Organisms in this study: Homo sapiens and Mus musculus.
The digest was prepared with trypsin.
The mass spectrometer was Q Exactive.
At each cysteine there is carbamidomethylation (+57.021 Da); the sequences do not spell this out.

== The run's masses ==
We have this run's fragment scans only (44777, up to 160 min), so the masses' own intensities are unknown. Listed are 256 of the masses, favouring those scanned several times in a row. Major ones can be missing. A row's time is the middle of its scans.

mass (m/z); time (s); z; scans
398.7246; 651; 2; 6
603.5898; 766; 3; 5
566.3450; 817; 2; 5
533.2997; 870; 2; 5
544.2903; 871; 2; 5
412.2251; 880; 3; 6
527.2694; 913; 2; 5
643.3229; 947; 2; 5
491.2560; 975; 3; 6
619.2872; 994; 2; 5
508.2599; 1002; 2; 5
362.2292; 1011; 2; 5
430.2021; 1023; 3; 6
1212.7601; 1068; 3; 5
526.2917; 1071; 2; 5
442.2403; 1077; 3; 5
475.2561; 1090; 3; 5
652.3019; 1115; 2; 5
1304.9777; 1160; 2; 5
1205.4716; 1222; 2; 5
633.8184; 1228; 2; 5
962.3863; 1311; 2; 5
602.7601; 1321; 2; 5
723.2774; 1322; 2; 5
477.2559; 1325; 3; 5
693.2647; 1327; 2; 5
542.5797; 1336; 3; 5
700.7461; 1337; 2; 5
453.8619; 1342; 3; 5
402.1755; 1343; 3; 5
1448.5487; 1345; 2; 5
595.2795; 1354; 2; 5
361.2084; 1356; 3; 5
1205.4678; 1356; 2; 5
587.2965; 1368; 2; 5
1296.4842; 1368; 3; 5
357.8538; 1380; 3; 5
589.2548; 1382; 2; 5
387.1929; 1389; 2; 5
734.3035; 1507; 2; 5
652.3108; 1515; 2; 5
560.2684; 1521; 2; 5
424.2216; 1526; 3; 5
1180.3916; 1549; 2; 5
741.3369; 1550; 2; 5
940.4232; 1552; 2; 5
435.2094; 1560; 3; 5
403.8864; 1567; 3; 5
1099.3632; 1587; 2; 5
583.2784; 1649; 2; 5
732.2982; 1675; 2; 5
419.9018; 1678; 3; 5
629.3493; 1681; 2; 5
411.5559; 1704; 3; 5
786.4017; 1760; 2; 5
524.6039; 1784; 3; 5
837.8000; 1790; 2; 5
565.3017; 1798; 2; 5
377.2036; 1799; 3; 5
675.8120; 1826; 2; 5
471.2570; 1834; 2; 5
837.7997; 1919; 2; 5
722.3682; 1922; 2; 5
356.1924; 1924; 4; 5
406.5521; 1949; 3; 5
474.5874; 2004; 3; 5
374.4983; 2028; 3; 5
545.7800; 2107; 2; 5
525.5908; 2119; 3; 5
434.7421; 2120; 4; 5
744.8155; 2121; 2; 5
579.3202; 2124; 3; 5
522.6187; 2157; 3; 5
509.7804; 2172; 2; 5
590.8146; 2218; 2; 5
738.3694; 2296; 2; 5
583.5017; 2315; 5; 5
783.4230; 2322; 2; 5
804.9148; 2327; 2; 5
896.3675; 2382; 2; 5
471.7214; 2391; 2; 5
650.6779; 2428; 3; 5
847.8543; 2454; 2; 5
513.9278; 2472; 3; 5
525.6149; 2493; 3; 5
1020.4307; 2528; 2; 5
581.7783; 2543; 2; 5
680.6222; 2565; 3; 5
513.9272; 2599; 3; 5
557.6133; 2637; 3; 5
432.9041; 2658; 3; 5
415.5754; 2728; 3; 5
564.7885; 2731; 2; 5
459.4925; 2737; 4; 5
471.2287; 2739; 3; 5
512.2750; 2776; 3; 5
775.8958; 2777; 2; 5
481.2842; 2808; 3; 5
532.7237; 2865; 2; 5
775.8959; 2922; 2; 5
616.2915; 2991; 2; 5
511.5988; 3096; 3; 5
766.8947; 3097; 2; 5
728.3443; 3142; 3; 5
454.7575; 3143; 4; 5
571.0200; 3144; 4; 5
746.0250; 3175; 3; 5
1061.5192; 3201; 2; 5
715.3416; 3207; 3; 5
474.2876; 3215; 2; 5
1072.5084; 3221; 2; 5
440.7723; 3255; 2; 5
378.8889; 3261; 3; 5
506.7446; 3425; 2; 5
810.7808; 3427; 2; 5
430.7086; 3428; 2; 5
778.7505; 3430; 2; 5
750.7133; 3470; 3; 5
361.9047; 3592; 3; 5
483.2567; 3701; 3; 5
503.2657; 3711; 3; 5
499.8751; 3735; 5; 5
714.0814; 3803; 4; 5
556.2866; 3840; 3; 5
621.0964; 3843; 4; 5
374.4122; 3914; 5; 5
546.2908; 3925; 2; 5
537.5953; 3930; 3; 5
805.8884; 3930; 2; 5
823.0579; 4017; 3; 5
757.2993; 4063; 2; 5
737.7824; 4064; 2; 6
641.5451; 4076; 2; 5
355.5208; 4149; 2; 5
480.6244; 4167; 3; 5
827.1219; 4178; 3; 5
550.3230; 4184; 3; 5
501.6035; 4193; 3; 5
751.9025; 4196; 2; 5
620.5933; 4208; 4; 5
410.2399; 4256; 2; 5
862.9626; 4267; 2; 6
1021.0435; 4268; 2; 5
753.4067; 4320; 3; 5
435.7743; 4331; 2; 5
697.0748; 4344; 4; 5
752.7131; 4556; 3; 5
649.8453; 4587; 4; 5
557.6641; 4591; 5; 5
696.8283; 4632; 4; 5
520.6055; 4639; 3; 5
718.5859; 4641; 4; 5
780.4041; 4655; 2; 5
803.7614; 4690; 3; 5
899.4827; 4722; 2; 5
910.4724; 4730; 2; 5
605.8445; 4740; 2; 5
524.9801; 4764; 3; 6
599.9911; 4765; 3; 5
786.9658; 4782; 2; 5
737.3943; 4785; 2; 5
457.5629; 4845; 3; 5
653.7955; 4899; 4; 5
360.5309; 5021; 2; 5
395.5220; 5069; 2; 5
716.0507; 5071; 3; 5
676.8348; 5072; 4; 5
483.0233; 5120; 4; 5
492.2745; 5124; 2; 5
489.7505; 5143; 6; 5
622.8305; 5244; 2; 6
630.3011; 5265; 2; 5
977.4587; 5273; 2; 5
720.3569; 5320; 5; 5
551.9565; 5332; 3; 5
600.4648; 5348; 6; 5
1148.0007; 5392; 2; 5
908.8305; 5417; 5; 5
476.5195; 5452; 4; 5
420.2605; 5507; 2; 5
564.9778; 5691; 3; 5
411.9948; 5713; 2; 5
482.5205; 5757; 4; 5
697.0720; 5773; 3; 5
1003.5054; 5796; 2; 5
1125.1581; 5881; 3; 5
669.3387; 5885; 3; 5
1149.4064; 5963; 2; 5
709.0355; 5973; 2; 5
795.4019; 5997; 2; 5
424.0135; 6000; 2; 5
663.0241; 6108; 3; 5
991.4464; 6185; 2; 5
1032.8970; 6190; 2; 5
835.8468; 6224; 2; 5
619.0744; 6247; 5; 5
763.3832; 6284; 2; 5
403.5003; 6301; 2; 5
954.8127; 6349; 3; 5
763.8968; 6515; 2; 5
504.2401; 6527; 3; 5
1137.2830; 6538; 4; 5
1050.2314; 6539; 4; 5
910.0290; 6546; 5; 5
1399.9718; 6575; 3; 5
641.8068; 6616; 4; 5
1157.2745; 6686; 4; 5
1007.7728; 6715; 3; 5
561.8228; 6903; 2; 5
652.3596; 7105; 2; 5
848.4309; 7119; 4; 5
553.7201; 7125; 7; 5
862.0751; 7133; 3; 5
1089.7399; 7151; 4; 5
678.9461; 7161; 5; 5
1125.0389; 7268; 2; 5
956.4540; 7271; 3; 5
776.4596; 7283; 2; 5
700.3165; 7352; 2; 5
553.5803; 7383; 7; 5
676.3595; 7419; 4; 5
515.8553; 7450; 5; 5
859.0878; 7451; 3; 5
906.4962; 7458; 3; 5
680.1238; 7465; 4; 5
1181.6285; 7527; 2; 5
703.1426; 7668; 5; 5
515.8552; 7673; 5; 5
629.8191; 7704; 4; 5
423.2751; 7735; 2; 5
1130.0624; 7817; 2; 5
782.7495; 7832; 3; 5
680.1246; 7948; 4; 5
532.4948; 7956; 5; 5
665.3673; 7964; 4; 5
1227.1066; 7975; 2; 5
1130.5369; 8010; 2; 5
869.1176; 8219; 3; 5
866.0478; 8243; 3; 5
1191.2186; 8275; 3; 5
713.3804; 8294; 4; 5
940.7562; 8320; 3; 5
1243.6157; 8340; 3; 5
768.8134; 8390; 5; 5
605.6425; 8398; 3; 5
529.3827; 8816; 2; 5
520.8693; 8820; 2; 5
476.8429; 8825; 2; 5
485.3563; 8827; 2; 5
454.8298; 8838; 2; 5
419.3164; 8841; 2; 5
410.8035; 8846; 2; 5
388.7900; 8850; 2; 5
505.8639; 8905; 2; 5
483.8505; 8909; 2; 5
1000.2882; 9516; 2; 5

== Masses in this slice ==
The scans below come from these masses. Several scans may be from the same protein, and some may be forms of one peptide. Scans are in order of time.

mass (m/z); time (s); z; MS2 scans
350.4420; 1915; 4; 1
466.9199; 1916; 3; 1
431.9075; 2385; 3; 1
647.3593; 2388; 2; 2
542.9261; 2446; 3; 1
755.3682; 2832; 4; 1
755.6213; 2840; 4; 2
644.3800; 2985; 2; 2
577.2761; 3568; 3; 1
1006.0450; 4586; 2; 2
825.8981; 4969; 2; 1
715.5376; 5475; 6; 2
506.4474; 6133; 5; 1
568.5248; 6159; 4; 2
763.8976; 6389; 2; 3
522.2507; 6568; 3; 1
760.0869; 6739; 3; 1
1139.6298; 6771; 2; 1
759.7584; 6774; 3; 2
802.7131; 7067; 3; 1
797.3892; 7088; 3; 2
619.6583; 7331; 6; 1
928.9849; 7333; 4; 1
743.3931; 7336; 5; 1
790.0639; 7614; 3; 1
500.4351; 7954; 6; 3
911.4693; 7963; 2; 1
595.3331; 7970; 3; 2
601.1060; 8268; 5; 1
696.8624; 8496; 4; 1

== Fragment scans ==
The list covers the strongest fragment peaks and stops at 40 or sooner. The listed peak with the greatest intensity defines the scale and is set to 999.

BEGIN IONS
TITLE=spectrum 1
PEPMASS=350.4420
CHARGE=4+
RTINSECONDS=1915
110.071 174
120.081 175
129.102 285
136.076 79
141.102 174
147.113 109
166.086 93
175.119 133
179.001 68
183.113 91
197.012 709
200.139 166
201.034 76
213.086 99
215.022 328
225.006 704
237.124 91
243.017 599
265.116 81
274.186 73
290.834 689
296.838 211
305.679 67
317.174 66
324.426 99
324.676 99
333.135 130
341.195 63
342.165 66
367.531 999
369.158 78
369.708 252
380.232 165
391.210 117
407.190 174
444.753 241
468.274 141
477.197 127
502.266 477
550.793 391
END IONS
Annotation: 175.119 is y_1 +R, 274.186 is y_2 +V, 380.232 is y_6^2, 444.753 is y_7^2 +E, 296.838 is y_7^3, 502.266 is y_8^2 +D, 550.793 is y_9^2 +P, 367.531 is y_9^3, 391.210 is y_10^3 +A, 200.139 is a_2
Candidates, best first:
1) NLAPDEKRSNVR (99%)
Protein: Luc7-like protein 3 (LUC7L3, O95232, Homo sapiens)

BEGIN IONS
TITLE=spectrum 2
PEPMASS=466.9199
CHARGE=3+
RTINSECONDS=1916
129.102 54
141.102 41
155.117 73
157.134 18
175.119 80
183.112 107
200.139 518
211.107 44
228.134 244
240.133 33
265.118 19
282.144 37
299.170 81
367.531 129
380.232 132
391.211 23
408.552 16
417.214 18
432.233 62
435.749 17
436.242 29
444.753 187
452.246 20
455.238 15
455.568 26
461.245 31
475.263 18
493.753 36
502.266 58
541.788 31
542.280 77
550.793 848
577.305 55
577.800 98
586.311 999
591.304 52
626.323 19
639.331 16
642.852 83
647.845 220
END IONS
The same neutral mass as scan 1, at another charge and at about the same time. The peaks in common include that scan's y_1, y_6^2, y_7^2, y_8^2, y_9^2, y_9^3 and y_10^3.
Annotation: 175.119 is y_1 +R, 475.263 is y_4 +SNV, 380.232 is y_6^2 +KR, 444.753 is y_7^2 +E, 502.266 is y_8^2 +D, 550.793 is y_9^2 +P, 367.531 is y_9^3, 586.311 is y_10^2 +A, 391.211 is y_10^3, 642.852 is y_11^2 +L, 228.134 is b_2 +NL, 299.170 is b_3 +A, 435.749 is y_7-H2O^2, 436.242 is y_7-NH3^2, 493.753 is y_8-NH3^2, 541.788 is y_9-H2O^2, 542.280 is y_9-NH3^2, 577.305 is y_10-H2O^2, 577.800 is y_10-NH3^2, 211.107 is b_2-NH3, 282.144 is b_3-NH3, 200.139 is a_2, 461.245 is p-NH3^3, 626.323 is int PDEKR
Candidates, best first:
1) NLAPDEKRSNVR (99%)
Protein: Luc7-like protein 3 (LUC7L3, O95232, Homo sapiens)

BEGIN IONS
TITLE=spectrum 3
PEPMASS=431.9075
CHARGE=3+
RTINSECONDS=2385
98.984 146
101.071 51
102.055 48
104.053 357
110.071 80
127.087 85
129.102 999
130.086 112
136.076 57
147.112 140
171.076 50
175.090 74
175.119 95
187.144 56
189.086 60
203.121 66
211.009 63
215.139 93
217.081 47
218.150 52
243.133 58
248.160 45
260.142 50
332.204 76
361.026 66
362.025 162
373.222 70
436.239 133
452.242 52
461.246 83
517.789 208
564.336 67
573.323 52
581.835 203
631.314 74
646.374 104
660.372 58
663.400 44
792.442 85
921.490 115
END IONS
Annotation: 147.112 is y_1 +K, 248.160 is y_2 +T, 436.239 is y_4 +ST, 564.336 is y_5 +K, 663.400 is y_6 +V, 332.204 is y_6^2, 792.442 is y_7 +E, 921.490 is y_8 +E, 461.246 is y_8^2, 517.789 is y_9^2 +I, 581.835 is y_10^2 +K, 260.142 is b_2 +MK, 373.222 is b_3 +I, 631.314 is b_5 +EE, 129.102 is y_1-H2O, 130.086 is y_1-NH3, 646.374 is y_6-NH3, 452.242 is y_8-H2O^2, 573.323 is y_10-NH3^2, 171.076 is int ST-H2O, 189.086 is int ST, 215.139 is int IE-CO, 243.133 is int IE, 102.055 is imm. E, 104.053 is imm. M
Candidates, best first:
1) MKIEEVKSTTK (99%)
Protein: RuvB-like 1 (RUVBL1, Q9Y265, Homo sapiens)

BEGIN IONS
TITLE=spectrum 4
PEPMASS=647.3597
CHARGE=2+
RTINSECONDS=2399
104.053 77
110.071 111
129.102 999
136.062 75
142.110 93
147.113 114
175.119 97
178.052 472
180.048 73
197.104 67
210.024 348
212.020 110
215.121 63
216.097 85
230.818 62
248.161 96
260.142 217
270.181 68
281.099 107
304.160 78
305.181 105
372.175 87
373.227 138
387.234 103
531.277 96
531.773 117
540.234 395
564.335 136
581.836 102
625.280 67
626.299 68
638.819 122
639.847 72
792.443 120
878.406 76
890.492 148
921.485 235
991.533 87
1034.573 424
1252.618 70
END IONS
The same neutral mass as scan 3, at another charge and at about the same time. Recurring here: that scan's b_2, b_3, y_1, y_2, y_5, y_7, y_8 and y_10^2.
Annotation: 147.113 is y_1 +K, 248.161 is y_2 +T, 564.335 is y_5 +KST, 792.443 is y_7 +EV, 921.485 is y_8 +E, 1034.573 is y_9 +I, 581.836 is y_10^2 +K, 260.142 is b_2 +MK, 373.227 is b_3 +I, 129.102 is y_1-H2O, 372.175 is int IEE, 104.053 is imm. M
Candidates, best first:
1) MKIEEVKSTTK (99%)
Protein: RuvB-like 1 (RUVBL1, Q9Y265, Homo sapiens)

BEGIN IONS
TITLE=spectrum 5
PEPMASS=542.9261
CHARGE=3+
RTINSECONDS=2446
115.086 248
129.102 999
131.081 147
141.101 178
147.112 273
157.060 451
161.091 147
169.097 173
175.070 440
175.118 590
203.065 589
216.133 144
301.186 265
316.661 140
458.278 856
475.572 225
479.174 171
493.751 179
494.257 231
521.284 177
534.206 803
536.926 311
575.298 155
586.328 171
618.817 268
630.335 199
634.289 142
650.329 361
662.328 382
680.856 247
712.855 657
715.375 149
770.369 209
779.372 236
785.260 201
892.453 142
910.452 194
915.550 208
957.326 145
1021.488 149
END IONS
Annotation: 175.118 is y_1 +R, 521.284 is y_4 +AM(+15.99)K, 650.329 is y_5 +E, 779.372 is y_6 +E, 892.453 is y_7 +I, 1021.488 is y_8 +E, 575.298 is y_9^2 +K, 618.817 is y_10^2 +S, 662.328 is y_11^2 +S, 712.855 is y_12^2 +T, 475.572 is y_12^3, 770.369 is y_13^2 +D, 203.065 is b_2 +SD, 586.328 is y_5-CH4SO, 316.661 is y_5-H2O^2, 715.375 is y_6-CH4SO, 630.335 is y_11-CH4SO^2, 680.856 is y_12-CH4SO^2, 175.070 is a_2, 536.926 is p-H2O^3, 216.133 is int SK
Candidates, best first:
1) SDTSSKEIEEAM(+15.99)KR (99%)
Protein: Serine/arginine-rich splicing factor 11 (SRSF11, Q05519, Homo sapiens)

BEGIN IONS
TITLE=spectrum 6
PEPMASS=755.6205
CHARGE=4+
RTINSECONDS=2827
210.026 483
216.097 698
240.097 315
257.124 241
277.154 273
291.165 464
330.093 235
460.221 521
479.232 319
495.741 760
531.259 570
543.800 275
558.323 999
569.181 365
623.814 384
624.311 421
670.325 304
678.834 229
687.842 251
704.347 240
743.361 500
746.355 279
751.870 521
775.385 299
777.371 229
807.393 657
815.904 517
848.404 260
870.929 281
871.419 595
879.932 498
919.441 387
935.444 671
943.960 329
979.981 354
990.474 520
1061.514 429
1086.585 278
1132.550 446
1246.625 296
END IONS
Annotation: 871.419 is y_7, 777.371 is b_7, 848.404 is b_8 +A, 919.441 is b_9 +A, 460.221 is b_9^2, 990.474 is b_10 +A, 495.741 is b_10^2, 1061.514 is b_11 +A, 531.259 is b_11^2, 1132.550 is b_12 +A, 751.870 is b_16^2, 743.361 is b_16-NH3^2
Candidates, best first:
1) HQPPESTAAAAAAADISARKMAHPAM(+15.99)FPR picked at isotope +2 (70%)
2) HQPPESTAAAAAAADISARKM(+15.99)AHPAMFPR picked at isotope +2 (5%)
Localization is not certain.
Protein: TSC22 domain family protein 1 (TSC22D1, Q15714, Homo sapiens), if the peptide is right

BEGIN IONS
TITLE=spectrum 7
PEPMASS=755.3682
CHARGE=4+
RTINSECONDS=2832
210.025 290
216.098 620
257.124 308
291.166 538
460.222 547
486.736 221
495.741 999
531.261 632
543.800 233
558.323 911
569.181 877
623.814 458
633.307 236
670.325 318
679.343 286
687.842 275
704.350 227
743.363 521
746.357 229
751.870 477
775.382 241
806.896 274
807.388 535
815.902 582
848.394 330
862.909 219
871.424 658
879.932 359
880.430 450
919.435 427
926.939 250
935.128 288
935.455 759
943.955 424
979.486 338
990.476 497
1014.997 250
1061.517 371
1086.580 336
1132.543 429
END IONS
Annotation: 871.424 is y_7, 943.955 is y_17^2, 979.486 is y_18^2 +A, 1014.997 is y_19^2 +A, 460.222 is b_4, 848.394 is b_8, 919.435 is b_9 +A, 990.476 is b_10 +A, 495.741 is b_10^2, 1061.517 is b_11 +A, 531.261 is b_11^2, 1132.543 is b_12 +A, 751.870 is b_16^2, 806.896 is y_14-NH3^2, 935.455 is y_17-NH3^2, 486.736 is b_10-H2O^2, 743.363 is b_16-NH3^2
Candidates, best first:
1) HQPPESTAAAAAAADISAR(+0.98)KMAHPAM(+15.99)FPR (35%)
Protein: TSC22 domain family protein 1 (TSC22D1, Q15714, Homo sapiens), if the peptide is right

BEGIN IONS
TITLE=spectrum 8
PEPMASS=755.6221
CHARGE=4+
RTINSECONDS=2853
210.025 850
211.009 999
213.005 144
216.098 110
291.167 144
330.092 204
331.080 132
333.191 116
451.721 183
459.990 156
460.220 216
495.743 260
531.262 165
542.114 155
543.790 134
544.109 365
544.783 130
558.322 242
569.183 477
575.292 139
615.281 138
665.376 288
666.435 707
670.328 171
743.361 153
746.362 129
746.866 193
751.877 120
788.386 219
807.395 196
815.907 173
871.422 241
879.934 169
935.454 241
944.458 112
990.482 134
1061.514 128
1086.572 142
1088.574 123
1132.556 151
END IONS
Annotation: no assignments
Candidates, best first: none found

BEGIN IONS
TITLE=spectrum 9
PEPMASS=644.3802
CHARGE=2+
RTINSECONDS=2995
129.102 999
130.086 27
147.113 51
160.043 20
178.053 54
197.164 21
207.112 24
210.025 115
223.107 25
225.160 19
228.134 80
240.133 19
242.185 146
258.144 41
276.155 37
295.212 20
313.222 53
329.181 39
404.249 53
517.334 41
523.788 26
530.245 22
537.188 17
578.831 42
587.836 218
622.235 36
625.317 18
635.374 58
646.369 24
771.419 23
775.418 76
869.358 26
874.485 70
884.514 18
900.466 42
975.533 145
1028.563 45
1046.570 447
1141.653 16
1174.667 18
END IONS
Annotation: 147.113 is y_1 +K, 276.155 is y_2 +E, 404.249 is y_3 +K, 517.334 is y_4 +L, 646.369 is y_5 +E, 775.418 is y_6 +E, 874.485 is y_7 +V, 975.533 is y_8 +T, 1046.570 is y_9 +A, 523.788 is y_9^2, 1174.667 is y_10 +K, 587.836 is y_10^2, 242.185 is b_2 +IK, 313.222 is b_3 +A, 771.419 is b_7, 884.514 is b_8 +L, 1141.653 is b_10 +KE, 129.102 is y_1-H2O, 130.086 is y_1-NH3, 258.144 is y_2-H2O, 1028.563 is y_9-H2O, 578.831 is y_10-H2O^2, 225.160 is b_2-NH3, 295.212 is b_3-H2O, 635.374 is p-H2O^2
Candidates, best first:
1) IKATVEELKEK (99%)
Protein: Luc7-like protein 3 (LUC7L3, O95232, Homo sapiens)

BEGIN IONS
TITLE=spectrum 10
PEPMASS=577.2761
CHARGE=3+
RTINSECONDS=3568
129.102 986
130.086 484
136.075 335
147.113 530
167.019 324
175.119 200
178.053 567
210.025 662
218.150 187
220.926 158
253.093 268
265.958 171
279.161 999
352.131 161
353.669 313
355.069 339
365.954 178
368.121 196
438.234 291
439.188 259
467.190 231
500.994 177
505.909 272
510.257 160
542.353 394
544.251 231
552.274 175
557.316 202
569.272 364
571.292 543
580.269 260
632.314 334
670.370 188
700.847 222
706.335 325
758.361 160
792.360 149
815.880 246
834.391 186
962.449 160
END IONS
Annotation: 147.113 is y_1 +K, 218.150 is y_2 +A, 438.234 is y_4 +GY, 569.272 is y_5 +M, 706.335 is y_6 +H, 353.669 is y_6^2, 834.391 is y_7 +Q, 510.257 is y_9^2 +GK, 632.314 is y_11^2 +LM, 700.847 is y_12^2 +H, 758.361 is y_13^2 +D, 505.909 is y_13^3, 815.880 is y_14^2 +D, 544.251 is y_14^3, 467.190 is b_4, 580.269 is b_5 +L, 792.360 is b_14^2, 129.102 is y_1-H2O, 130.086 is y_1-NH3, 552.274 is a_5, 352.131 is int MGY, 368.121 is int DDH, 136.075 is imm. Y
Candidates, best first:
1) VDDHLMGKQHMGYAK (99%)
Protein: Luc7-like protein 3 (LUC7L3, O95232, Homo sapiens)

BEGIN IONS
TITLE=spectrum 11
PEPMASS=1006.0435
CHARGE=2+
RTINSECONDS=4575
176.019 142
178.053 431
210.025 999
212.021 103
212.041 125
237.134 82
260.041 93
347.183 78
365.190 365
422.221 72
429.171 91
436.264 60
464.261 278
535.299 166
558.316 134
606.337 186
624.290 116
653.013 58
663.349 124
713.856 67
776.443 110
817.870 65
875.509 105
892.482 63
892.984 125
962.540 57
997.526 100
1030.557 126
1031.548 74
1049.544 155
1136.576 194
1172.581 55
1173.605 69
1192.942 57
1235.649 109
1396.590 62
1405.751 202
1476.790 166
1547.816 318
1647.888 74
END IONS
Annotation: 422.221 is y_4, 624.290 is y_6 +SD, 1049.544 is y_10, 1136.576 is y_11 +S, 1235.649 is y_12 +V, 1405.751 is y_14 +GL, 1476.790 is y_15 +A, 1547.816 is y_16 +A, 892.482 is y_18^2 +HV, 365.190 is b_3 +LNH, 464.261 is b_4 +V, 535.299 is b_5 +A, 606.337 is b_6 +A, 663.349 is b_7 +G, 776.443 is b_8 +L, 875.509 is b_9 +V, 962.540 is b_10 +S, 1031.548 is y_10-H2O, 347.183 is b_3-H2O, 436.264 is a_4, 997.526 is p-NH3^2, 237.134 is int HV, 892.984 is y_18^2 13C
Candidates, best first:
1) LNHVAAGLVSPSLKSDTSSK (99%)
Protein: Serine/arginine-rich splicing factor 11 (SRSF11, Q05519, Homo sapiens)

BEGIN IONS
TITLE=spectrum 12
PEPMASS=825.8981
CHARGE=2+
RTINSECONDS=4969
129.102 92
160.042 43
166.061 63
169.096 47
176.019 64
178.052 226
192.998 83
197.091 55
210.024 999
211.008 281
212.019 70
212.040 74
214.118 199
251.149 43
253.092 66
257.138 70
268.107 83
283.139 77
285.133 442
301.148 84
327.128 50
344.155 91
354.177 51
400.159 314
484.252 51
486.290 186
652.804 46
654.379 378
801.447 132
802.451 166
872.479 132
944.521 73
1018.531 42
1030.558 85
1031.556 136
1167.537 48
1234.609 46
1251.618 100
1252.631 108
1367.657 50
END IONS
Annotation: 484.252 is y_4, 1251.618 is y_12, 285.133 is b_2 +FH, 400.159 is b_3 +D, 1167.537 is b_11, 652.804 is b_12^2 +H, 1234.609 is y_12-NH3, 257.138 is a_2, 1252.631 is y_12 13C
Candidates, best first:
1) FHDPDSAVVAQHLTN (75%)
Protein: Serine/arginine-rich splicing factor 11 (SRSF11, Q05519, Homo sapiens), if the peptide is right

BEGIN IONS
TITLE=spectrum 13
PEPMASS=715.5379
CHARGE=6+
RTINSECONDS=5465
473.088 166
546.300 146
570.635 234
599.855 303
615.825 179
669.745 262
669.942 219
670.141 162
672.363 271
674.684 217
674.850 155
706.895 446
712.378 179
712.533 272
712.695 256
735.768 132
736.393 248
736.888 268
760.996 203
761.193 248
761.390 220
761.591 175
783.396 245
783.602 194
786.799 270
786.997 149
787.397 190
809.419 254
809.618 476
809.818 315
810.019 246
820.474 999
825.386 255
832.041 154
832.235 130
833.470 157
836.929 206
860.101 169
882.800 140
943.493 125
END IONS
Annotation: no assignments
Candidates, best first: no reliable match

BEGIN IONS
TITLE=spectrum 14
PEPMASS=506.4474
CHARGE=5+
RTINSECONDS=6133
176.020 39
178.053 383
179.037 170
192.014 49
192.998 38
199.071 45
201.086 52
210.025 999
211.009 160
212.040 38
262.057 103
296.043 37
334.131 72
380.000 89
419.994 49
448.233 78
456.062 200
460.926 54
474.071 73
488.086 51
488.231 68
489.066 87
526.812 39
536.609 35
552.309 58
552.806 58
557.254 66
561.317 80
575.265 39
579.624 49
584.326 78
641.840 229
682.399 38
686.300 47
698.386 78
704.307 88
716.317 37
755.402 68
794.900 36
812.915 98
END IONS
Annotation: 682.399 is y_5, 526.812 is y_8^2 +LEK, 584.326 is y_9^2 +D, 641.840 is y_10^2 +D, 698.386 is y_11^2 +L, 755.402 is y_12^2 +N, 812.915 is y_13^2 +D, 488.231 is b_4, 575.265 is b_5 +S, 704.307 is b_6 +E, 557.254 is b_5-H2O, 686.300 is b_6-H2O
Candidates, best first:
1) KETESEAEDNLDDLEKHLREK (99%)
Protein: Serine/arginine repetitive matrix protein 1 (SRRM1, Q8IYB3, Homo sapiens)

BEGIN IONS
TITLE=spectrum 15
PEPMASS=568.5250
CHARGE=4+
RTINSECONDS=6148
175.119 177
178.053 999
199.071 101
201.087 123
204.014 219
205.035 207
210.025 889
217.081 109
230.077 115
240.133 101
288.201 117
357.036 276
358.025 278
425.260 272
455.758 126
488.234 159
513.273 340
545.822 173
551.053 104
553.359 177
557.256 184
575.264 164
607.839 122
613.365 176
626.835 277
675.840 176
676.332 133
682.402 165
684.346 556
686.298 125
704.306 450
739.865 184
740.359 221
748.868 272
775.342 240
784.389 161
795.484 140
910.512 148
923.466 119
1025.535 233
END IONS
Compared with scan 14, this peptide measures about 257.13 Da lighter. Recurring here: scan 14's b_4, b_5 and b_6. Shifted by that mass, divided by the ion's charge: scan 14's y_5 to 425.260 (y_3 here), y_9^2 to 455.758 (y_7^2 here), y_10^2 to 513.273 (y_8^2 here), y_12^2 to 626.835 (y_10^2 here), y_13^2 to 684.346 (y_11^2 here).
Annotation: 175.119 is y_1 +R, 288.201 is y_2 +L, 425.260 is y_3 +H, 553.359 is y_4 +K, 682.402 is y_5 +E, 795.484 is y_6 +L, 910.512 is y_7 +D, 455.758 is y_7^2, 1025.535 is y_8 +D, 513.273 is y_8^2, 626.835 is y_10^2 +NL, 684.346 is y_11^2 +D, 748.868 is y_12^2 +E, 784.389 is y_13^2 +A, 488.234 is b_4, 575.264 is b_5 +S, 704.306 is b_6 +E, 775.342 is b_7 +A, 675.840 is y_11-NH3^2, 739.865 is y_12-H2O^2, 740.359 is y_12-NH3^2, 240.133 is b_2-H2O, 557.256 is b_5-H2O, 686.298 is b_6-H2O, 199.071 is int ES-H2O, 201.087 is int EA, 217.081 is int ES, 230.077 is int DN
Candidates, best first:
1) KETESEAEDNLDDLEKHLR (99%)
Protein: Serine/arginine repetitive matrix protein 1 (SRRM1, Q8IYB3, Homo sapiens)

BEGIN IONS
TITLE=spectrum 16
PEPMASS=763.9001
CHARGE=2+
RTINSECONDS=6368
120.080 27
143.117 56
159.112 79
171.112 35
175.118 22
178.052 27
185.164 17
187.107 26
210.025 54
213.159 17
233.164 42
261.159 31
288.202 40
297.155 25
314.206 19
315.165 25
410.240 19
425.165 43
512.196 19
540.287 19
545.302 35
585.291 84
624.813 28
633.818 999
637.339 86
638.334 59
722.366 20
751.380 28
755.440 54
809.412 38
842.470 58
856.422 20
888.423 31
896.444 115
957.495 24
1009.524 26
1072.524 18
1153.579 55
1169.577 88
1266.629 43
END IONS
Annotation: 175.118 is y_1 +R, 545.302 is y_5, 755.440 is y_7 +PL, 842.470 is y_8 +S, 957.495 is y_9 +D, 1072.524 is y_10 +D, 1169.577 is y_11 +P, 585.291 is y_11^2, 1266.629 is y_12 +P, 633.818 is y_12^2, 261.159 is b_2 +LF, 624.813 is y_12-H2O^2, 233.164 is a_2, 159.112 is int VS-CO, 187.107 is int VS, 425.165 is int PPDD, 512.196 is int PPDDS, 120.080 is imm. F
Candidates, best first:
1) LFPPDDSPLPVSSR (99%)
Protein: Serine/arginine-rich splicing factor 11 (SRSF11, Q05519, Homo sapiens)

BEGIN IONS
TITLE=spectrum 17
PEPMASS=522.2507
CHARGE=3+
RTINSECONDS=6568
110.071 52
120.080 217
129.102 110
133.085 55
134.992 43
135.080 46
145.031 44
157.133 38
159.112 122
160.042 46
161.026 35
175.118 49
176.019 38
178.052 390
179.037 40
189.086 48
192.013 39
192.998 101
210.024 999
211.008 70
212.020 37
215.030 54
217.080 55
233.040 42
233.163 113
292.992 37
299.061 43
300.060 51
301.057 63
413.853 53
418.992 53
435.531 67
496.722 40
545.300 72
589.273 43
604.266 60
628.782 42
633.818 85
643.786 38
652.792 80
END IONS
Annotation: 175.118 is y_1 +R, 545.300 is y_5, 604.266 is y_11^2, 652.792 is y_12^2 +P, 435.531 is y_12^3, 643.786 is y_12-H2O^2, 233.163 is a_2, 120.080 is imm. F
Candidates, best first:
1) LFPPDDSPLPVSSR with a calcium ion in place of two protons (+37.947 Da) (unlocalised) (40%)
Protein: Serine/arginine-rich splicing factor 11 (SRSF11, Q05519, Homo sapiens), if the peptide is right

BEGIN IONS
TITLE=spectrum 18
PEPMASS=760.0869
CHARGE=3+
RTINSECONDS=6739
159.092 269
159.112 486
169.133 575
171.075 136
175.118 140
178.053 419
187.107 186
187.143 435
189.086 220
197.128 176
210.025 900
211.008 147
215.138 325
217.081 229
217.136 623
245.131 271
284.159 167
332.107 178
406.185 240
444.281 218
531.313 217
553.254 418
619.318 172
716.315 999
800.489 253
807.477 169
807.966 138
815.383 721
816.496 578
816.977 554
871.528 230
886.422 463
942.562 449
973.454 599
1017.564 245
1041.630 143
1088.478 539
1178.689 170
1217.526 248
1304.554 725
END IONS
Annotation: 444.281 is y_4, 531.313 is y_5 +S, 800.489 is y_8 +GLV, 871.528 is y_9 +A, 942.562 is y_10 +A, 1041.630 is y_11 +V, 1178.689 is y_12 +H, 1017.564 is y_20^2, 245.131 is b_2 +LM, 619.318 is b_11^2, 807.477 is y_16-H2O^2, 807.966 is y_16-NH3^2, 217.136 is a_2, 284.159 is int VSP
Candidates, best first:
1) LMSTVDPKLN(+0.98)HVAAGLVSPSLK (65%)
Protein: Serine/arginine-rich splicing factor 11 (SRSF11, Q05519, Homo sapiens), if the peptide is right

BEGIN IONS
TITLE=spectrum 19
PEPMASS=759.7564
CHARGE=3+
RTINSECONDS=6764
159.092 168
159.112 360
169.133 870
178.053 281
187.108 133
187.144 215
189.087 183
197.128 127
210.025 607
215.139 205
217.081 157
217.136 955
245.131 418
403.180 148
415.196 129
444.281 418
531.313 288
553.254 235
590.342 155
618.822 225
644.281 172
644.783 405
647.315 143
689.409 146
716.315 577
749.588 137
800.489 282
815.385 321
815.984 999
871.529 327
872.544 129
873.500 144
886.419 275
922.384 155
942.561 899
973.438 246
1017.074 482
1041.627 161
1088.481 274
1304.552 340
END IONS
Annotation: 444.281 is y_4, 531.313 is y_5 +S, 800.489 is y_8 +GLV, 871.529 is y_9 +A, 942.561 is y_10 +A, 1041.627 is y_11 +V, 815.984 is y_16^2, 873.500 is y_17^2 +D, 1017.074 is y_20^2 +STV, 245.131 is b_2 +LM, 647.315 is b_6, 618.822 is b_11^2, 415.196 is b_4-H2O, 217.136 is a_2, 159.112 is int VS-CO, 187.108 is int VS, 189.087 is int ST, 403.180 is int STVD, 590.342 is int PKLNH, 689.409 is int PKLNHV
Candidates, best first:
1) LMSTVDPKLNHVAAGLVSPSLK (90%)
Protein: Serine/arginine-rich splicing factor 11 (SRSF11, Q05519, Homo sapiens)
Likely also present: LTSEDSAVYFCAR (2+), giving 215.139 is b_2, 553.254 is y_4, 716.315 is y_5, 815.385 is y_6, 886.419 is y_7, 1088.481 is y_9, 1304.552 is y_11

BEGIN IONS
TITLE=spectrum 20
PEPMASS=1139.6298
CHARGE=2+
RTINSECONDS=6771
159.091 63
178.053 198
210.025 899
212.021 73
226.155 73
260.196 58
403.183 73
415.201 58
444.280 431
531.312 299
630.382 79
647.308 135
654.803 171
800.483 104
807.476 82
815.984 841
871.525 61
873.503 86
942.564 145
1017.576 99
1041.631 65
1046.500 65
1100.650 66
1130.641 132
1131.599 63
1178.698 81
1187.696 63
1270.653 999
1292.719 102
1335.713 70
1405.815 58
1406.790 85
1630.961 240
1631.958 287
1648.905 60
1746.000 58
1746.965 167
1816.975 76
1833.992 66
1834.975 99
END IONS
Annotation: 260.196 is y_2 +LK, 444.280 is y_4 +PS, 531.312 is y_5 +S, 630.382 is y_6 +V, 800.483 is y_8 +GL, 871.525 is y_9 +A, 942.564 is y_10 +A, 1041.631 is y_11 +V, 1178.698 is y_12 +H, 1292.719 is y_13 +N, 1405.815 is y_14 +L, 1630.961 is y_16 +PK, 815.984 is y_16^2, 1746.000 is y_17 +D, 873.503 is y_17^2, 647.308 is b_6, 1335.713 is b_12, 1746.965 is b_17, 1833.992 is b_18 +S, 807.476 is y_16-NH3^2, 415.201 is b_4-H2O, 1816.975 is b_18-NH3, 226.155 is int PK, 403.183 is int STVD, 1631.958 is y_16 13C
Candidates, best first:
1) LMSTVDPKLNHVAAGLVSPSLK picked at isotope +1 (90%)
Protein: Serine/arginine-rich splicing factor 11 (SRSF11, Q05519, Homo sapiens)

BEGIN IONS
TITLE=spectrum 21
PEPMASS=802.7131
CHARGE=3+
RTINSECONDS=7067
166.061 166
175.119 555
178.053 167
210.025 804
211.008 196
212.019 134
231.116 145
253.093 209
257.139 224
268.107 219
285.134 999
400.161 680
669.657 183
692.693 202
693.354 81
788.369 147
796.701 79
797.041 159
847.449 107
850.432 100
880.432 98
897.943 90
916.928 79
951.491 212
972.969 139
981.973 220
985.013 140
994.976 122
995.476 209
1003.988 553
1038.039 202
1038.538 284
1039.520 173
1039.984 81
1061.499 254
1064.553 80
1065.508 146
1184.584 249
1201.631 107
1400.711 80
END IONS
Annotation: 175.119 is y_1 +R, 850.432 is y_7, 951.491 is y_8 +T, 1201.631 is y_10 +HL, 1400.711 is y_12 +AQ, 1003.988 is y_18^2, 669.657 is y_18^3, 1061.499 is y_19^2 +D, 285.134 is b_2 +FH, 400.161 is b_3 +D, 994.976 is y_18-H2O^2, 995.476 is y_18-NH3^2, 257.139 is a_2, 796.701 is p-H2O^3, 797.041 is p-NH3^3, 253.093 is int HD
Candidates, best first:
1) FHDPDSAVVAQHLTNTVFVDR and a potassium ion in place of a proton (+37.956 Da), position not fixed by the fragments (40%)
Protein: Serine/arginine-rich splicing factor 11 (SRSF11, Q05519, Homo sapiens), if the peptide is right

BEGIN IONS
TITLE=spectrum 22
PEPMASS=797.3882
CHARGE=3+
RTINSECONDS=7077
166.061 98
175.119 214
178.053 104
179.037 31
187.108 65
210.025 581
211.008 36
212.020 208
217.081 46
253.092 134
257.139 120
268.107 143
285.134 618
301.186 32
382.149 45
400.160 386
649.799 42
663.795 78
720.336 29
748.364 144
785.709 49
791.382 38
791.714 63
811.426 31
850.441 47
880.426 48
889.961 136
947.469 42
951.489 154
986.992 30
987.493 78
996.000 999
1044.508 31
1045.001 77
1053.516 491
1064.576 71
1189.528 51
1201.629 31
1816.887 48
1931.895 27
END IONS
Annotation: 175.119 is y_1 +R, 850.441 is y_7, 951.489 is y_8 +T, 1064.576 is y_9 +L, 1201.629 is y_10 +H, 947.469 is y_17^2, 996.000 is y_18^2 +P, 1053.516 is y_19^2 +D, 748.364 is y_20^3 +H, 285.134 is b_2 +FH, 400.160 is b_3 +D, 1189.528 is b_11, 663.795 is b_12^2 +H, 720.336 is b_13^2 +L, 986.992 is y_18-H2O^2, 987.493 is y_18-NH3^2, 1044.508 is y_19-H2O^2, 1045.001 is y_19-NH3^2, 382.149 is b_3-H2O, 257.139 is a_2, 791.382 is p-H2O^3, 791.714 is p-NH3^3, 253.092 is int HD
Candidates, best first:
1) FHDPDSAVVAQHLTNTVFVDR with a sodium ion in place of a proton (+21.982 Da) (unlocalised) (40%)
Protein: Serine/arginine-rich splicing factor 11 (SRSF11, Q05519, Homo sapiens), if the peptide is right

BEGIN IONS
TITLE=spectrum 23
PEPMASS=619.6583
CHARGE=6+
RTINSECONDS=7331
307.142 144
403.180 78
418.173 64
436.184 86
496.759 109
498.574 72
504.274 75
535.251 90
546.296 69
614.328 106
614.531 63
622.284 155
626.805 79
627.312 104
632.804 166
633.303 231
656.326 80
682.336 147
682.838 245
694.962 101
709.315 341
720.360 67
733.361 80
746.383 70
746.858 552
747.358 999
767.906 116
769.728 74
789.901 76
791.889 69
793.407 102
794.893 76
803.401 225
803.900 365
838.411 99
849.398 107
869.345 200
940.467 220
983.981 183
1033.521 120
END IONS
Annotation: 720.360 is y_6, 849.398 is y_7 +E, 626.805 is y_11^2, 791.889 is y_14^2 +KSD, 940.467 is y_17^2 +PSL, 627.312 is y_17^3, 983.981 is y_18^2 +S, 656.326 is y_18^3, 1033.521 is y_19^2 +V, 769.728 is y_22^3 +AGL, 793.407 is y_23^3 +A, 767.906 is b_15^2, 403.180 is int STVD
Candidates, best first:
1) LMSTVDPKLNHVAAGLVSPSLKSDTSSKEIEEAMK (90%)
Protein: Serine/arginine-rich splicing factor 11 (SRSF11, Q05519, Homo sapiens)
Likely also present: HRVLNDRDEEVELCSSVECK (4+), giving 307.142 is y_2, 436.184 is y_3, 535.251 is y_4, 622.284 is y_5, 709.315 is y_6, 869.345 is y_7

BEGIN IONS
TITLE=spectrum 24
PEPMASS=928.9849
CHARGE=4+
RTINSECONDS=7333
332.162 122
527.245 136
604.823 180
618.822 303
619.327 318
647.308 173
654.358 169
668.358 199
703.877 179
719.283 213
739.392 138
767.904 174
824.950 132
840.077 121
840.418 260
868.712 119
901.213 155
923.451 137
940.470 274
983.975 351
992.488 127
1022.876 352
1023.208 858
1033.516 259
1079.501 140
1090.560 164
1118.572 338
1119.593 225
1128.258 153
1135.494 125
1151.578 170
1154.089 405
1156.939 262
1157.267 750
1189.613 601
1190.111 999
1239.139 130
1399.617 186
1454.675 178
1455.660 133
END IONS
The same neutral mass as scan 23, in a different charge state and at about the same time. Shared peaks include scan 23's b_15^2, y_17^2, y_18^2 and y_19^2.
Annotation: 1151.578 is y_10, 1454.675 is y_13 +SDT, 940.470 is y_17^2, 983.975 is y_18^2 +S, 1033.516 is y_19^2 +V, 1118.572 is y_21^2 +GL, 1154.089 is y_22^2 +A, 1189.613 is y_23^2 +A, 1239.139 is y_24^2 +V, 1022.876 is y_29^3, 1156.939 is y_33^3, 332.162 is b_3 +LMS, 647.308 is b_6 +TVD, 618.822 is b_11^2, 668.358 is b_12^2 +V, 703.877 is b_13^2 +A, 739.392 is b_14^2 +A, 767.904 is b_15^2 +G, 619.327 is b_11^2 13C, 1023.208 is y_29^3 13C, 1157.267 is y_33^3 13C, 1190.111 is y_23^2 13C
Candidates, best first:
1) LMSTVDPKLNHVAAGLVSPSLKSDTSSKEIEEAMK (90%)
Protein: Serine/arginine-rich splicing factor 11 (SRSF11, Q05519, Homo sapiens)

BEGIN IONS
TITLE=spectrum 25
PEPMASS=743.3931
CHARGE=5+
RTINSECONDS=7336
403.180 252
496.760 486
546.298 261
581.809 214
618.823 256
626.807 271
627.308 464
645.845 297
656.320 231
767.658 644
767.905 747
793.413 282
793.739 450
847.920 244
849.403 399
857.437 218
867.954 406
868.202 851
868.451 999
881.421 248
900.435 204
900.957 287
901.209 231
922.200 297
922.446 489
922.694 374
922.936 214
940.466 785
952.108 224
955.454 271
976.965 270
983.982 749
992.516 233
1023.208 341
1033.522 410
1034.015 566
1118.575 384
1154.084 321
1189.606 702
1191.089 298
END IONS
The same neutral mass as scan 24, in a different charge state and at about the same time. The peaks in common include that scan's b_11^2, b_15^2, y_17^2, y_18^2, y_19^2, y_21^2, y_22^2 and y_23^2.
Annotation: 849.403 is y_7, 626.807 is y_11^2, 940.466 is y_17^2, 627.308 is y_17^3, 983.982 is y_18^2 +S, 656.320 is y_18^3, 1033.522 is y_19^2 +V, 1118.575 is y_21^2 +GL, 1154.084 is y_22^2 +A, 1189.606 is y_23^2 +A, 793.413 is y_23^3, 618.823 is b_11^2, 767.905 is b_15^2, 403.180 is int STVD, 1034.015 is y_19^2 13C
Candidates, best first:
1) LMSTVDPKLNHVAAGLVSPSLKSDTSSKEIEEAMK (90%)
Protein: Serine/arginine-rich splicing factor 11 (SRSF11, Q05519, Homo sapiens)

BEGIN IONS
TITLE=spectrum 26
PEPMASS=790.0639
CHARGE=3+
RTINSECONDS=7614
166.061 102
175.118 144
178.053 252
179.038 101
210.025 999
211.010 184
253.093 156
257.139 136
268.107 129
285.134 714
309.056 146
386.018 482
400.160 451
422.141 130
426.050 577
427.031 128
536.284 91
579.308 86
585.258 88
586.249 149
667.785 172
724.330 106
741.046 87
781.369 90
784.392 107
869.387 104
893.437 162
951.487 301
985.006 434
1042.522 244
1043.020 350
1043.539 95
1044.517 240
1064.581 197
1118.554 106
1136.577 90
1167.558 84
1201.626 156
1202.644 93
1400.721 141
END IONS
Annotation: 175.118 is y_1 +R, 536.284 is y_4 +FVD, 951.487 is y_8, 1064.581 is y_9 +L, 1201.626 is y_10 +H, 1400.721 is y_12 +AQ, 985.006 is y_18^2, 1042.522 is y_19^2 +D, 285.134 is b_2 +FH, 400.160 is b_3 +D, 257.139 is a_2, 784.392 is p-NH3^3, 1043.020 is y_19^2 13C
Candidates, best first:
1) FHDPDSAVVAQHLTNTVFVDR (90%)
Protein: Serine/arginine-rich splicing factor 11 (SRSF11, Q05519, Homo sapiens)

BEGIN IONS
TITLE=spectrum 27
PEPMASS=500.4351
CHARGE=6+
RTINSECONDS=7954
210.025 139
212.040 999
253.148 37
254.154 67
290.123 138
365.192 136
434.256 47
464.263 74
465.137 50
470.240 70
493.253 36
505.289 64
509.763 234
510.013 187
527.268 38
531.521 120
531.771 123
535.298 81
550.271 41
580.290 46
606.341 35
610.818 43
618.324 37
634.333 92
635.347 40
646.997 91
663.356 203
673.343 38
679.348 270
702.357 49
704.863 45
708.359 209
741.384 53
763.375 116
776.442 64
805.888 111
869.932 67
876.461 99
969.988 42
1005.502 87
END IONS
Compared with scan 11, this peptide measures about 986.49 Da heavier. Shared peaks include that scan's b_3, b_4, b_5, b_6, b_7 and b_8.
Annotation: 434.256 is y_3 +MKR, 505.289 is y_4 +A, 253.148 is y_4^2, 634.333 is y_5 +E, 763.375 is y_6 +E, 876.461 is y_7 +I, 1005.502 is y_8 +E, 610.818 is y_10^2 +SK, 704.863 is y_12^2 +TS, 470.240 is y_12^3, 805.888 is y_14^2 +SD, 869.932 is y_15^2 +K, 580.290 is y_15^3, 969.988 is y_17^2 +SL, 646.997 is y_17^3, 679.348 is y_18^3 +P, 708.359 is y_19^3 +S, 741.384 is y_20^3 +V, 365.192 is b_3 +LNH, 464.263 is b_4 +V, 535.298 is b_5 +A, 606.341 is b_6 +A, 663.356 is b_7 +G, 776.442 is b_8 +L
Candidates, best first:
1) LNHVAAGLVSPSLKSDTSSKEIEEAMKR (99%)
Protein: Serine/arginine-rich splicing factor 11 (SRSF11, Q05519, Homo sapiens)

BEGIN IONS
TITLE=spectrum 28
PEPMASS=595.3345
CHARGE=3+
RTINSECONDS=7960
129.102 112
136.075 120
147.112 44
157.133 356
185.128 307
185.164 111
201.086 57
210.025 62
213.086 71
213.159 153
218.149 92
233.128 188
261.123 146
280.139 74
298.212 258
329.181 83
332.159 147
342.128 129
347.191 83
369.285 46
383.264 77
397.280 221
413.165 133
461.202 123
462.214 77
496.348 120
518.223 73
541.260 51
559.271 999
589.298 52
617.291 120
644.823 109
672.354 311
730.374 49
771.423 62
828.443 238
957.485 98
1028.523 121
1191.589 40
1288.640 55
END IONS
Annotation: 147.112 is y_1 +K, 218.149 is y_2 +A, 347.191 is y_3 +E, 462.214 is y_4 +D, 559.271 is y_5 +P, 280.139 is y_5^2, 672.354 is y_6 +I, 771.423 is y_7 +V, 828.443 is y_8 +G, 957.485 is y_9 +E, 1028.523 is y_10 +A, 1191.589 is y_11 +Y, 1288.640 is y_12 +P, 644.823 is y_12^2, 185.128 is b_2 +AL, 298.212 is b_3 +I, 397.280 is b_4 +V, 496.348 is b_5 +V, 129.102 is y_1-H2O, 329.181 is y_3-H2O, 541.260 is y_5-H2O, 157.133 is a_2, 369.285 is a_4, 185.164 is int IV-CO, 201.086 is int AE, 213.086 is int PD, 213.159 is int IV, 233.128 is int PY-CO, 261.123 is int PY, 332.159 is int PYA, 342.128 is int PDE, 413.165 is int PDEA, 461.202 is int PYAE, 518.223 is int PYAEG, 617.291 is int PYAEGV, 136.075 is imm. Y
Candidates, best first:
1) ALIVVPYAEGVIPDEAK (99%)
Protein: Serine/arginine-rich splicing factor 11 (SRSF11, Q05519, Homo sapiens)

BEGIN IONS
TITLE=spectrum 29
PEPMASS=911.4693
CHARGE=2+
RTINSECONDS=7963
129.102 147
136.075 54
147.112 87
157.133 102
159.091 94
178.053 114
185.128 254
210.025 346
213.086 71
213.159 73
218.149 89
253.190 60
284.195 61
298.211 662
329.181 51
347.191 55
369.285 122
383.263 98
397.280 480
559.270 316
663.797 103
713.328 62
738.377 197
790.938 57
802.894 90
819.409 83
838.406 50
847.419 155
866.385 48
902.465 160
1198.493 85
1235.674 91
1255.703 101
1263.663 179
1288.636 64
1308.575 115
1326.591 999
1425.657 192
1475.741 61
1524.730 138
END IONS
Compared with scan 28, the neutral mass is about 37.94 Da heavier. Recurring here: scan 28's b_2, b_3, b_4, y_1, y_2, y_3 and y_5. Shifted by that mass, divided by the ion's charge: scan 28's y_12 to 1326.591, y_12^2 to 663.797.
Annotation: 147.112 is y_1 +K, 218.149 is y_2 +A, 347.191 is y_3 +E, 559.270 is y_5 +PD, 1326.591 is y_12, 663.797 is y_12^2, 1425.657 is y_13 +V, 713.328 is y_13^2, 1524.730 is y_14 +V, 819.409 is y_15^2 +I, 185.128 is b_2 +AL, 298.211 is b_3 +I, 397.280 is b_4 +V, 1263.663 is b_12, 1475.741 is b_14 +PD, 129.102 is y_1-H2O, 329.181 is y_3-H2O, 1308.575 is y_12-H2O, 157.133 is a_2, 369.285 is a_4, 1235.674 is a_12, 902.465 is p-H2O^2, 213.086 is int PD, 213.159 is int IV, 136.075 is imm. Y
Candidates, best first:
1) ALIVVPYAEGVIPDEAK, carrying a calcium ion in place of two protons (+37.947 Da) at an undetermined site (90%)
Protein: Serine/arginine-rich splicing factor 11 (SRSF11, Q05519, Homo sapiens)

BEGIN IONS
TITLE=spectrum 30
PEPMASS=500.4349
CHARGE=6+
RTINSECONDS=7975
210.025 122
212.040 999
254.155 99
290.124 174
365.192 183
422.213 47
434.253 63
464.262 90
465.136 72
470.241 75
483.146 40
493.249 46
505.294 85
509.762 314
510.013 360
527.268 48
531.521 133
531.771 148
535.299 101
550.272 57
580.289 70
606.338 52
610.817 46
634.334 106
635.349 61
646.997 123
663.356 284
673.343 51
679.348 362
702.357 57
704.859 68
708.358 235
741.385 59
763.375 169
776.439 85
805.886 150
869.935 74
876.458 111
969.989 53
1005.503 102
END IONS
The same precursor as scan 27 and at about the same time. The peaks in common include that scan's y_14^2, y_15^2, y_15^3, y_17^2, y_17^3, y_18^3, y_19^3 and y_20^3.
Annotation: 434.253 is y_3 +MKR, 505.294 is y_4 +A, 634.334 is y_5 +E, 763.375 is y_6 +E, 876.458 is y_7 +I, 1005.503 is y_8 +E, 610.817 is y_10^2 +SK, 704.859 is y_12^2 +TS, 470.241 is y_12^3, 805.886 is y_14^2 +SD, 869.935 is y_15^2 +K, 580.289 is y_15^3, 969.989 is y_17^2 +SL, 646.997 is y_17^3, 679.348 is y_18^3 +P, 708.358 is y_19^3 +S, 741.385 is y_20^3 +V, 365.192 is b_3 +LNH, 464.262 is b_4 +V, 535.299 is b_5 +A, 606.338 is b_6 +A, 663.356 is b_7 +G, 776.439 is b_8 +L, 422.213 is int NHVA
Candidates, best first:
1) LNHVAAGLVSPSLKSDTSSKEIEEAMKR (99%)
Protein: Serine/arginine-rich splicing factor 11 (SRSF11, Q05519, Homo sapiens)

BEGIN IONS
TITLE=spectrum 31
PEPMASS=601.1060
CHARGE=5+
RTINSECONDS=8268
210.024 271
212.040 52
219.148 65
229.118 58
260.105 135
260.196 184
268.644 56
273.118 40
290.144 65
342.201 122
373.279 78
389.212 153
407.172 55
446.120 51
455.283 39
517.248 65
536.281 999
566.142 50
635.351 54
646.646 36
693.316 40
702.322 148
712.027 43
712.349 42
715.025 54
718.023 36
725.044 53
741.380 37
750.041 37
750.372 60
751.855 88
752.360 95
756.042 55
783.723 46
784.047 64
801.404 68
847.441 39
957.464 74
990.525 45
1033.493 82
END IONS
Annotation: 290.144 is y_2 +DR, 389.212 is y_3 +V, 536.281 is y_4 +F, 268.644 is y_4^2, 635.351 is y_5 +V, 260.105 is b_2 +VC, 407.172 is b_3 +F, 1033.493 is b_8, 517.248 is b_8^2, 702.322 is b_12^2, 751.855 is b_13^2 +V, 646.646 is b_17^3, 718.023 is b_19^3 +LT, 756.042 is b_20^3 +N, 273.118 is y_2-NH3, 693.316 is b_12-H2O^2, 752.360 is b_13^2 13C
Candidates, best first:
1) VCFVKFHDPDSAVVAQHLTNTVFVDR (99%)
Protein: Serine/arginine-rich splicing factor 11 (SRSF11, Q05519, Homo sapiens)

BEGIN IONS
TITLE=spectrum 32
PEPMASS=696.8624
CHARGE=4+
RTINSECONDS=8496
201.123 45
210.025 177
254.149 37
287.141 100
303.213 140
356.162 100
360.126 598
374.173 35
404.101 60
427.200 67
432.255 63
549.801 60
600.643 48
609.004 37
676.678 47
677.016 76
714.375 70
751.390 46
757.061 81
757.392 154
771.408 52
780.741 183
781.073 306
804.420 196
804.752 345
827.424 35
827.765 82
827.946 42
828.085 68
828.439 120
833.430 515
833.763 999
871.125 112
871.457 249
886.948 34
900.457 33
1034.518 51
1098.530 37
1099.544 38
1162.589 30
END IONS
Annotation: 303.213 is y_2 +KR, 432.255 is y_3 +E, 549.801 is y_9^2, 900.457 is y_15^2, 600.643 is y_15^3, 676.678 is y_17^3 +LD, 757.061 is y_19^3 +QL, 780.741 is y_20^3 +A, 804.420 is y_21^3 +A, 833.430 is y_22^3 +S, 871.125 is y_23^3 +I, 287.141 is b_2 +(+42.01)-MI, 374.173 is b_3 +S, 757.392 is b_7, 827.424 is y_14-NH3^2, 356.162 is b_3-H2O, 427.200 is b_4-H2O, 677.016 is y_17^3 13C, 781.073 is y_20^3 13C, 804.752 is y_21^3 13C, 833.763 is y_22^3 13C, 871.457 is y_23^3 13C
Candidates, best first:
1) (+42.01)-MISAAQLLDELMGRDRNLAPDEKR (90%)
Protein: Luc7-like protein 3 (LUC7L3, O95232, Homo sapiens)

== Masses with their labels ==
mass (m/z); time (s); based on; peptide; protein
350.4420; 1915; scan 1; NLAPDEKRSNVR; LUC7L3
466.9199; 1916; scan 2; NLAPDEKRSNVR; LUC7L3
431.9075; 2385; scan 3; MKIEEVKSTTK; RUVBL1
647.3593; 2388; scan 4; MKIEEVKSTTK; RUVBL1
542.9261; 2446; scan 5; SDTSSKEIEEAM(+15.99)KR; SRSF11
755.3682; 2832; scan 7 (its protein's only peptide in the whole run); HQPPESTAAAAAAADISAR(+0.98)KMAHPAM(+15.99)FPR (only a guess); TSC22D1, if the peptide is right (rests on one peptide)
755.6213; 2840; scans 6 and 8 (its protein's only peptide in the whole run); HQPPESTAAAAAAADISARKMAHPAM(+15.99)FPR picked at isotope +2 (uncertain); TSC22D1, if the peptide is right (rests on one peptide)
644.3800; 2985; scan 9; IKATVEELKEK; LUC7L3
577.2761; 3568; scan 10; VDDHLMGKQHMGYAK; LUC7L3
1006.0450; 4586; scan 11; LNHVAAGLVSPSLKSDTSSK; SRSF11
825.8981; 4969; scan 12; FHDPDSAVVAQHLTN (uncertain); SRSF11, if the peptide is right
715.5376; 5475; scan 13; unknown; -
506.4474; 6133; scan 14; KETESEAEDNLDDLEKHLREK; SRRM1
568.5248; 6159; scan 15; KETESEAEDNLDDLEKHLR; SRRM1
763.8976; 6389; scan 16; LFPPDDSPLPVSSR; SRSF11
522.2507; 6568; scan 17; LFPPDDSPLPVSSR and a calcium ion in place of two protons (+37.947 Da), position not fixed by the fragments (only a guess); SRSF11, if the peptide is right
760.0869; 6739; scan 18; LMSTVDPKLN(+0.98)HVAAGLVSPSLK (uncertain); SRSF11, if the peptide is right
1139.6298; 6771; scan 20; LMSTVDPKLNHVAAGLVSPSLK picked at isotope +1; SRSF11
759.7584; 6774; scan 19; LMSTVDPKLNHVAAGLVSPSLK; SRSF11
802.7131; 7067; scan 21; FHDPDSAVVAQHLTNTVFVDR + a potassium ion in place of a proton (+37.956 Da) (site open) (only a guess); SRSF11, if the peptide is right
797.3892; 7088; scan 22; FHDPDSAVVAQHLTNTVFVDR + a sodium ion in place of a proton (+21.982 Da) (site open) (only a guess); SRSF11, if the peptide is right
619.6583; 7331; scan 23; LMSTVDPKLNHVAAGLVSPSLKSDTSSKEIEEAMK; SRSF11
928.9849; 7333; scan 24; LMSTVDPKLNHVAAGLVSPSLKSDTSSKEIEEAMK; SRSF11
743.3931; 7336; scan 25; LMSTVDPKLNHVAAGLVSPSLKSDTSSKEIEEAMK; SRSF11
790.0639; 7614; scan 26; FHDPDSAVVAQHLTNTVFVDR; SRSF11
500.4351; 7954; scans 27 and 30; LNHVAAGLVSPSLKSDTSSKEIEEAMKR; SRSF11
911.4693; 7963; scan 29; ALIVVPYAEGVIPDEAK, carrying a calcium ion in place of two protons (+37.947 Da) at an undetermined site; SRSF11
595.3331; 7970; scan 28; ALIVVPYAEGVIPDEAK; SRSF11
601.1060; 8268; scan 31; VCFVKFHDPDSAVVAQHLTNTVFVDR; SRSF11
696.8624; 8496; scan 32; (+42.01)-MISAAQLLDELMGRDRNLAPDEKR; LUC7L3

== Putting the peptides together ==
- Scans 1, 2, 9, 10 and 32: 4 peptides of Luc7-like protein 3 (LUC7L3, O95232, Homo sapiens). These scans cover residues 1-28 and 208-233 of its 432 residues.
- Scans 5, 11, 16, 19, 20, 23, 24, 25, 26, 27, 28, 29, 30 and 31: 9 peptides of Serine/arginine-rich splicing factor 11 (SRSF11, Q05519, Homo sapiens). These scans cover residues 64-120 and 190-225 of its 484 residues. Scans 12, 17, 18, 21 and 22 may belong here too.
- Scans 14 and 15: 2 peptides of Serine/arginine repetitive matrix protein 1 (SRRM1, Q8IYB3, Homo sapiens). These scans cover residues 870-890 of its 904 residues.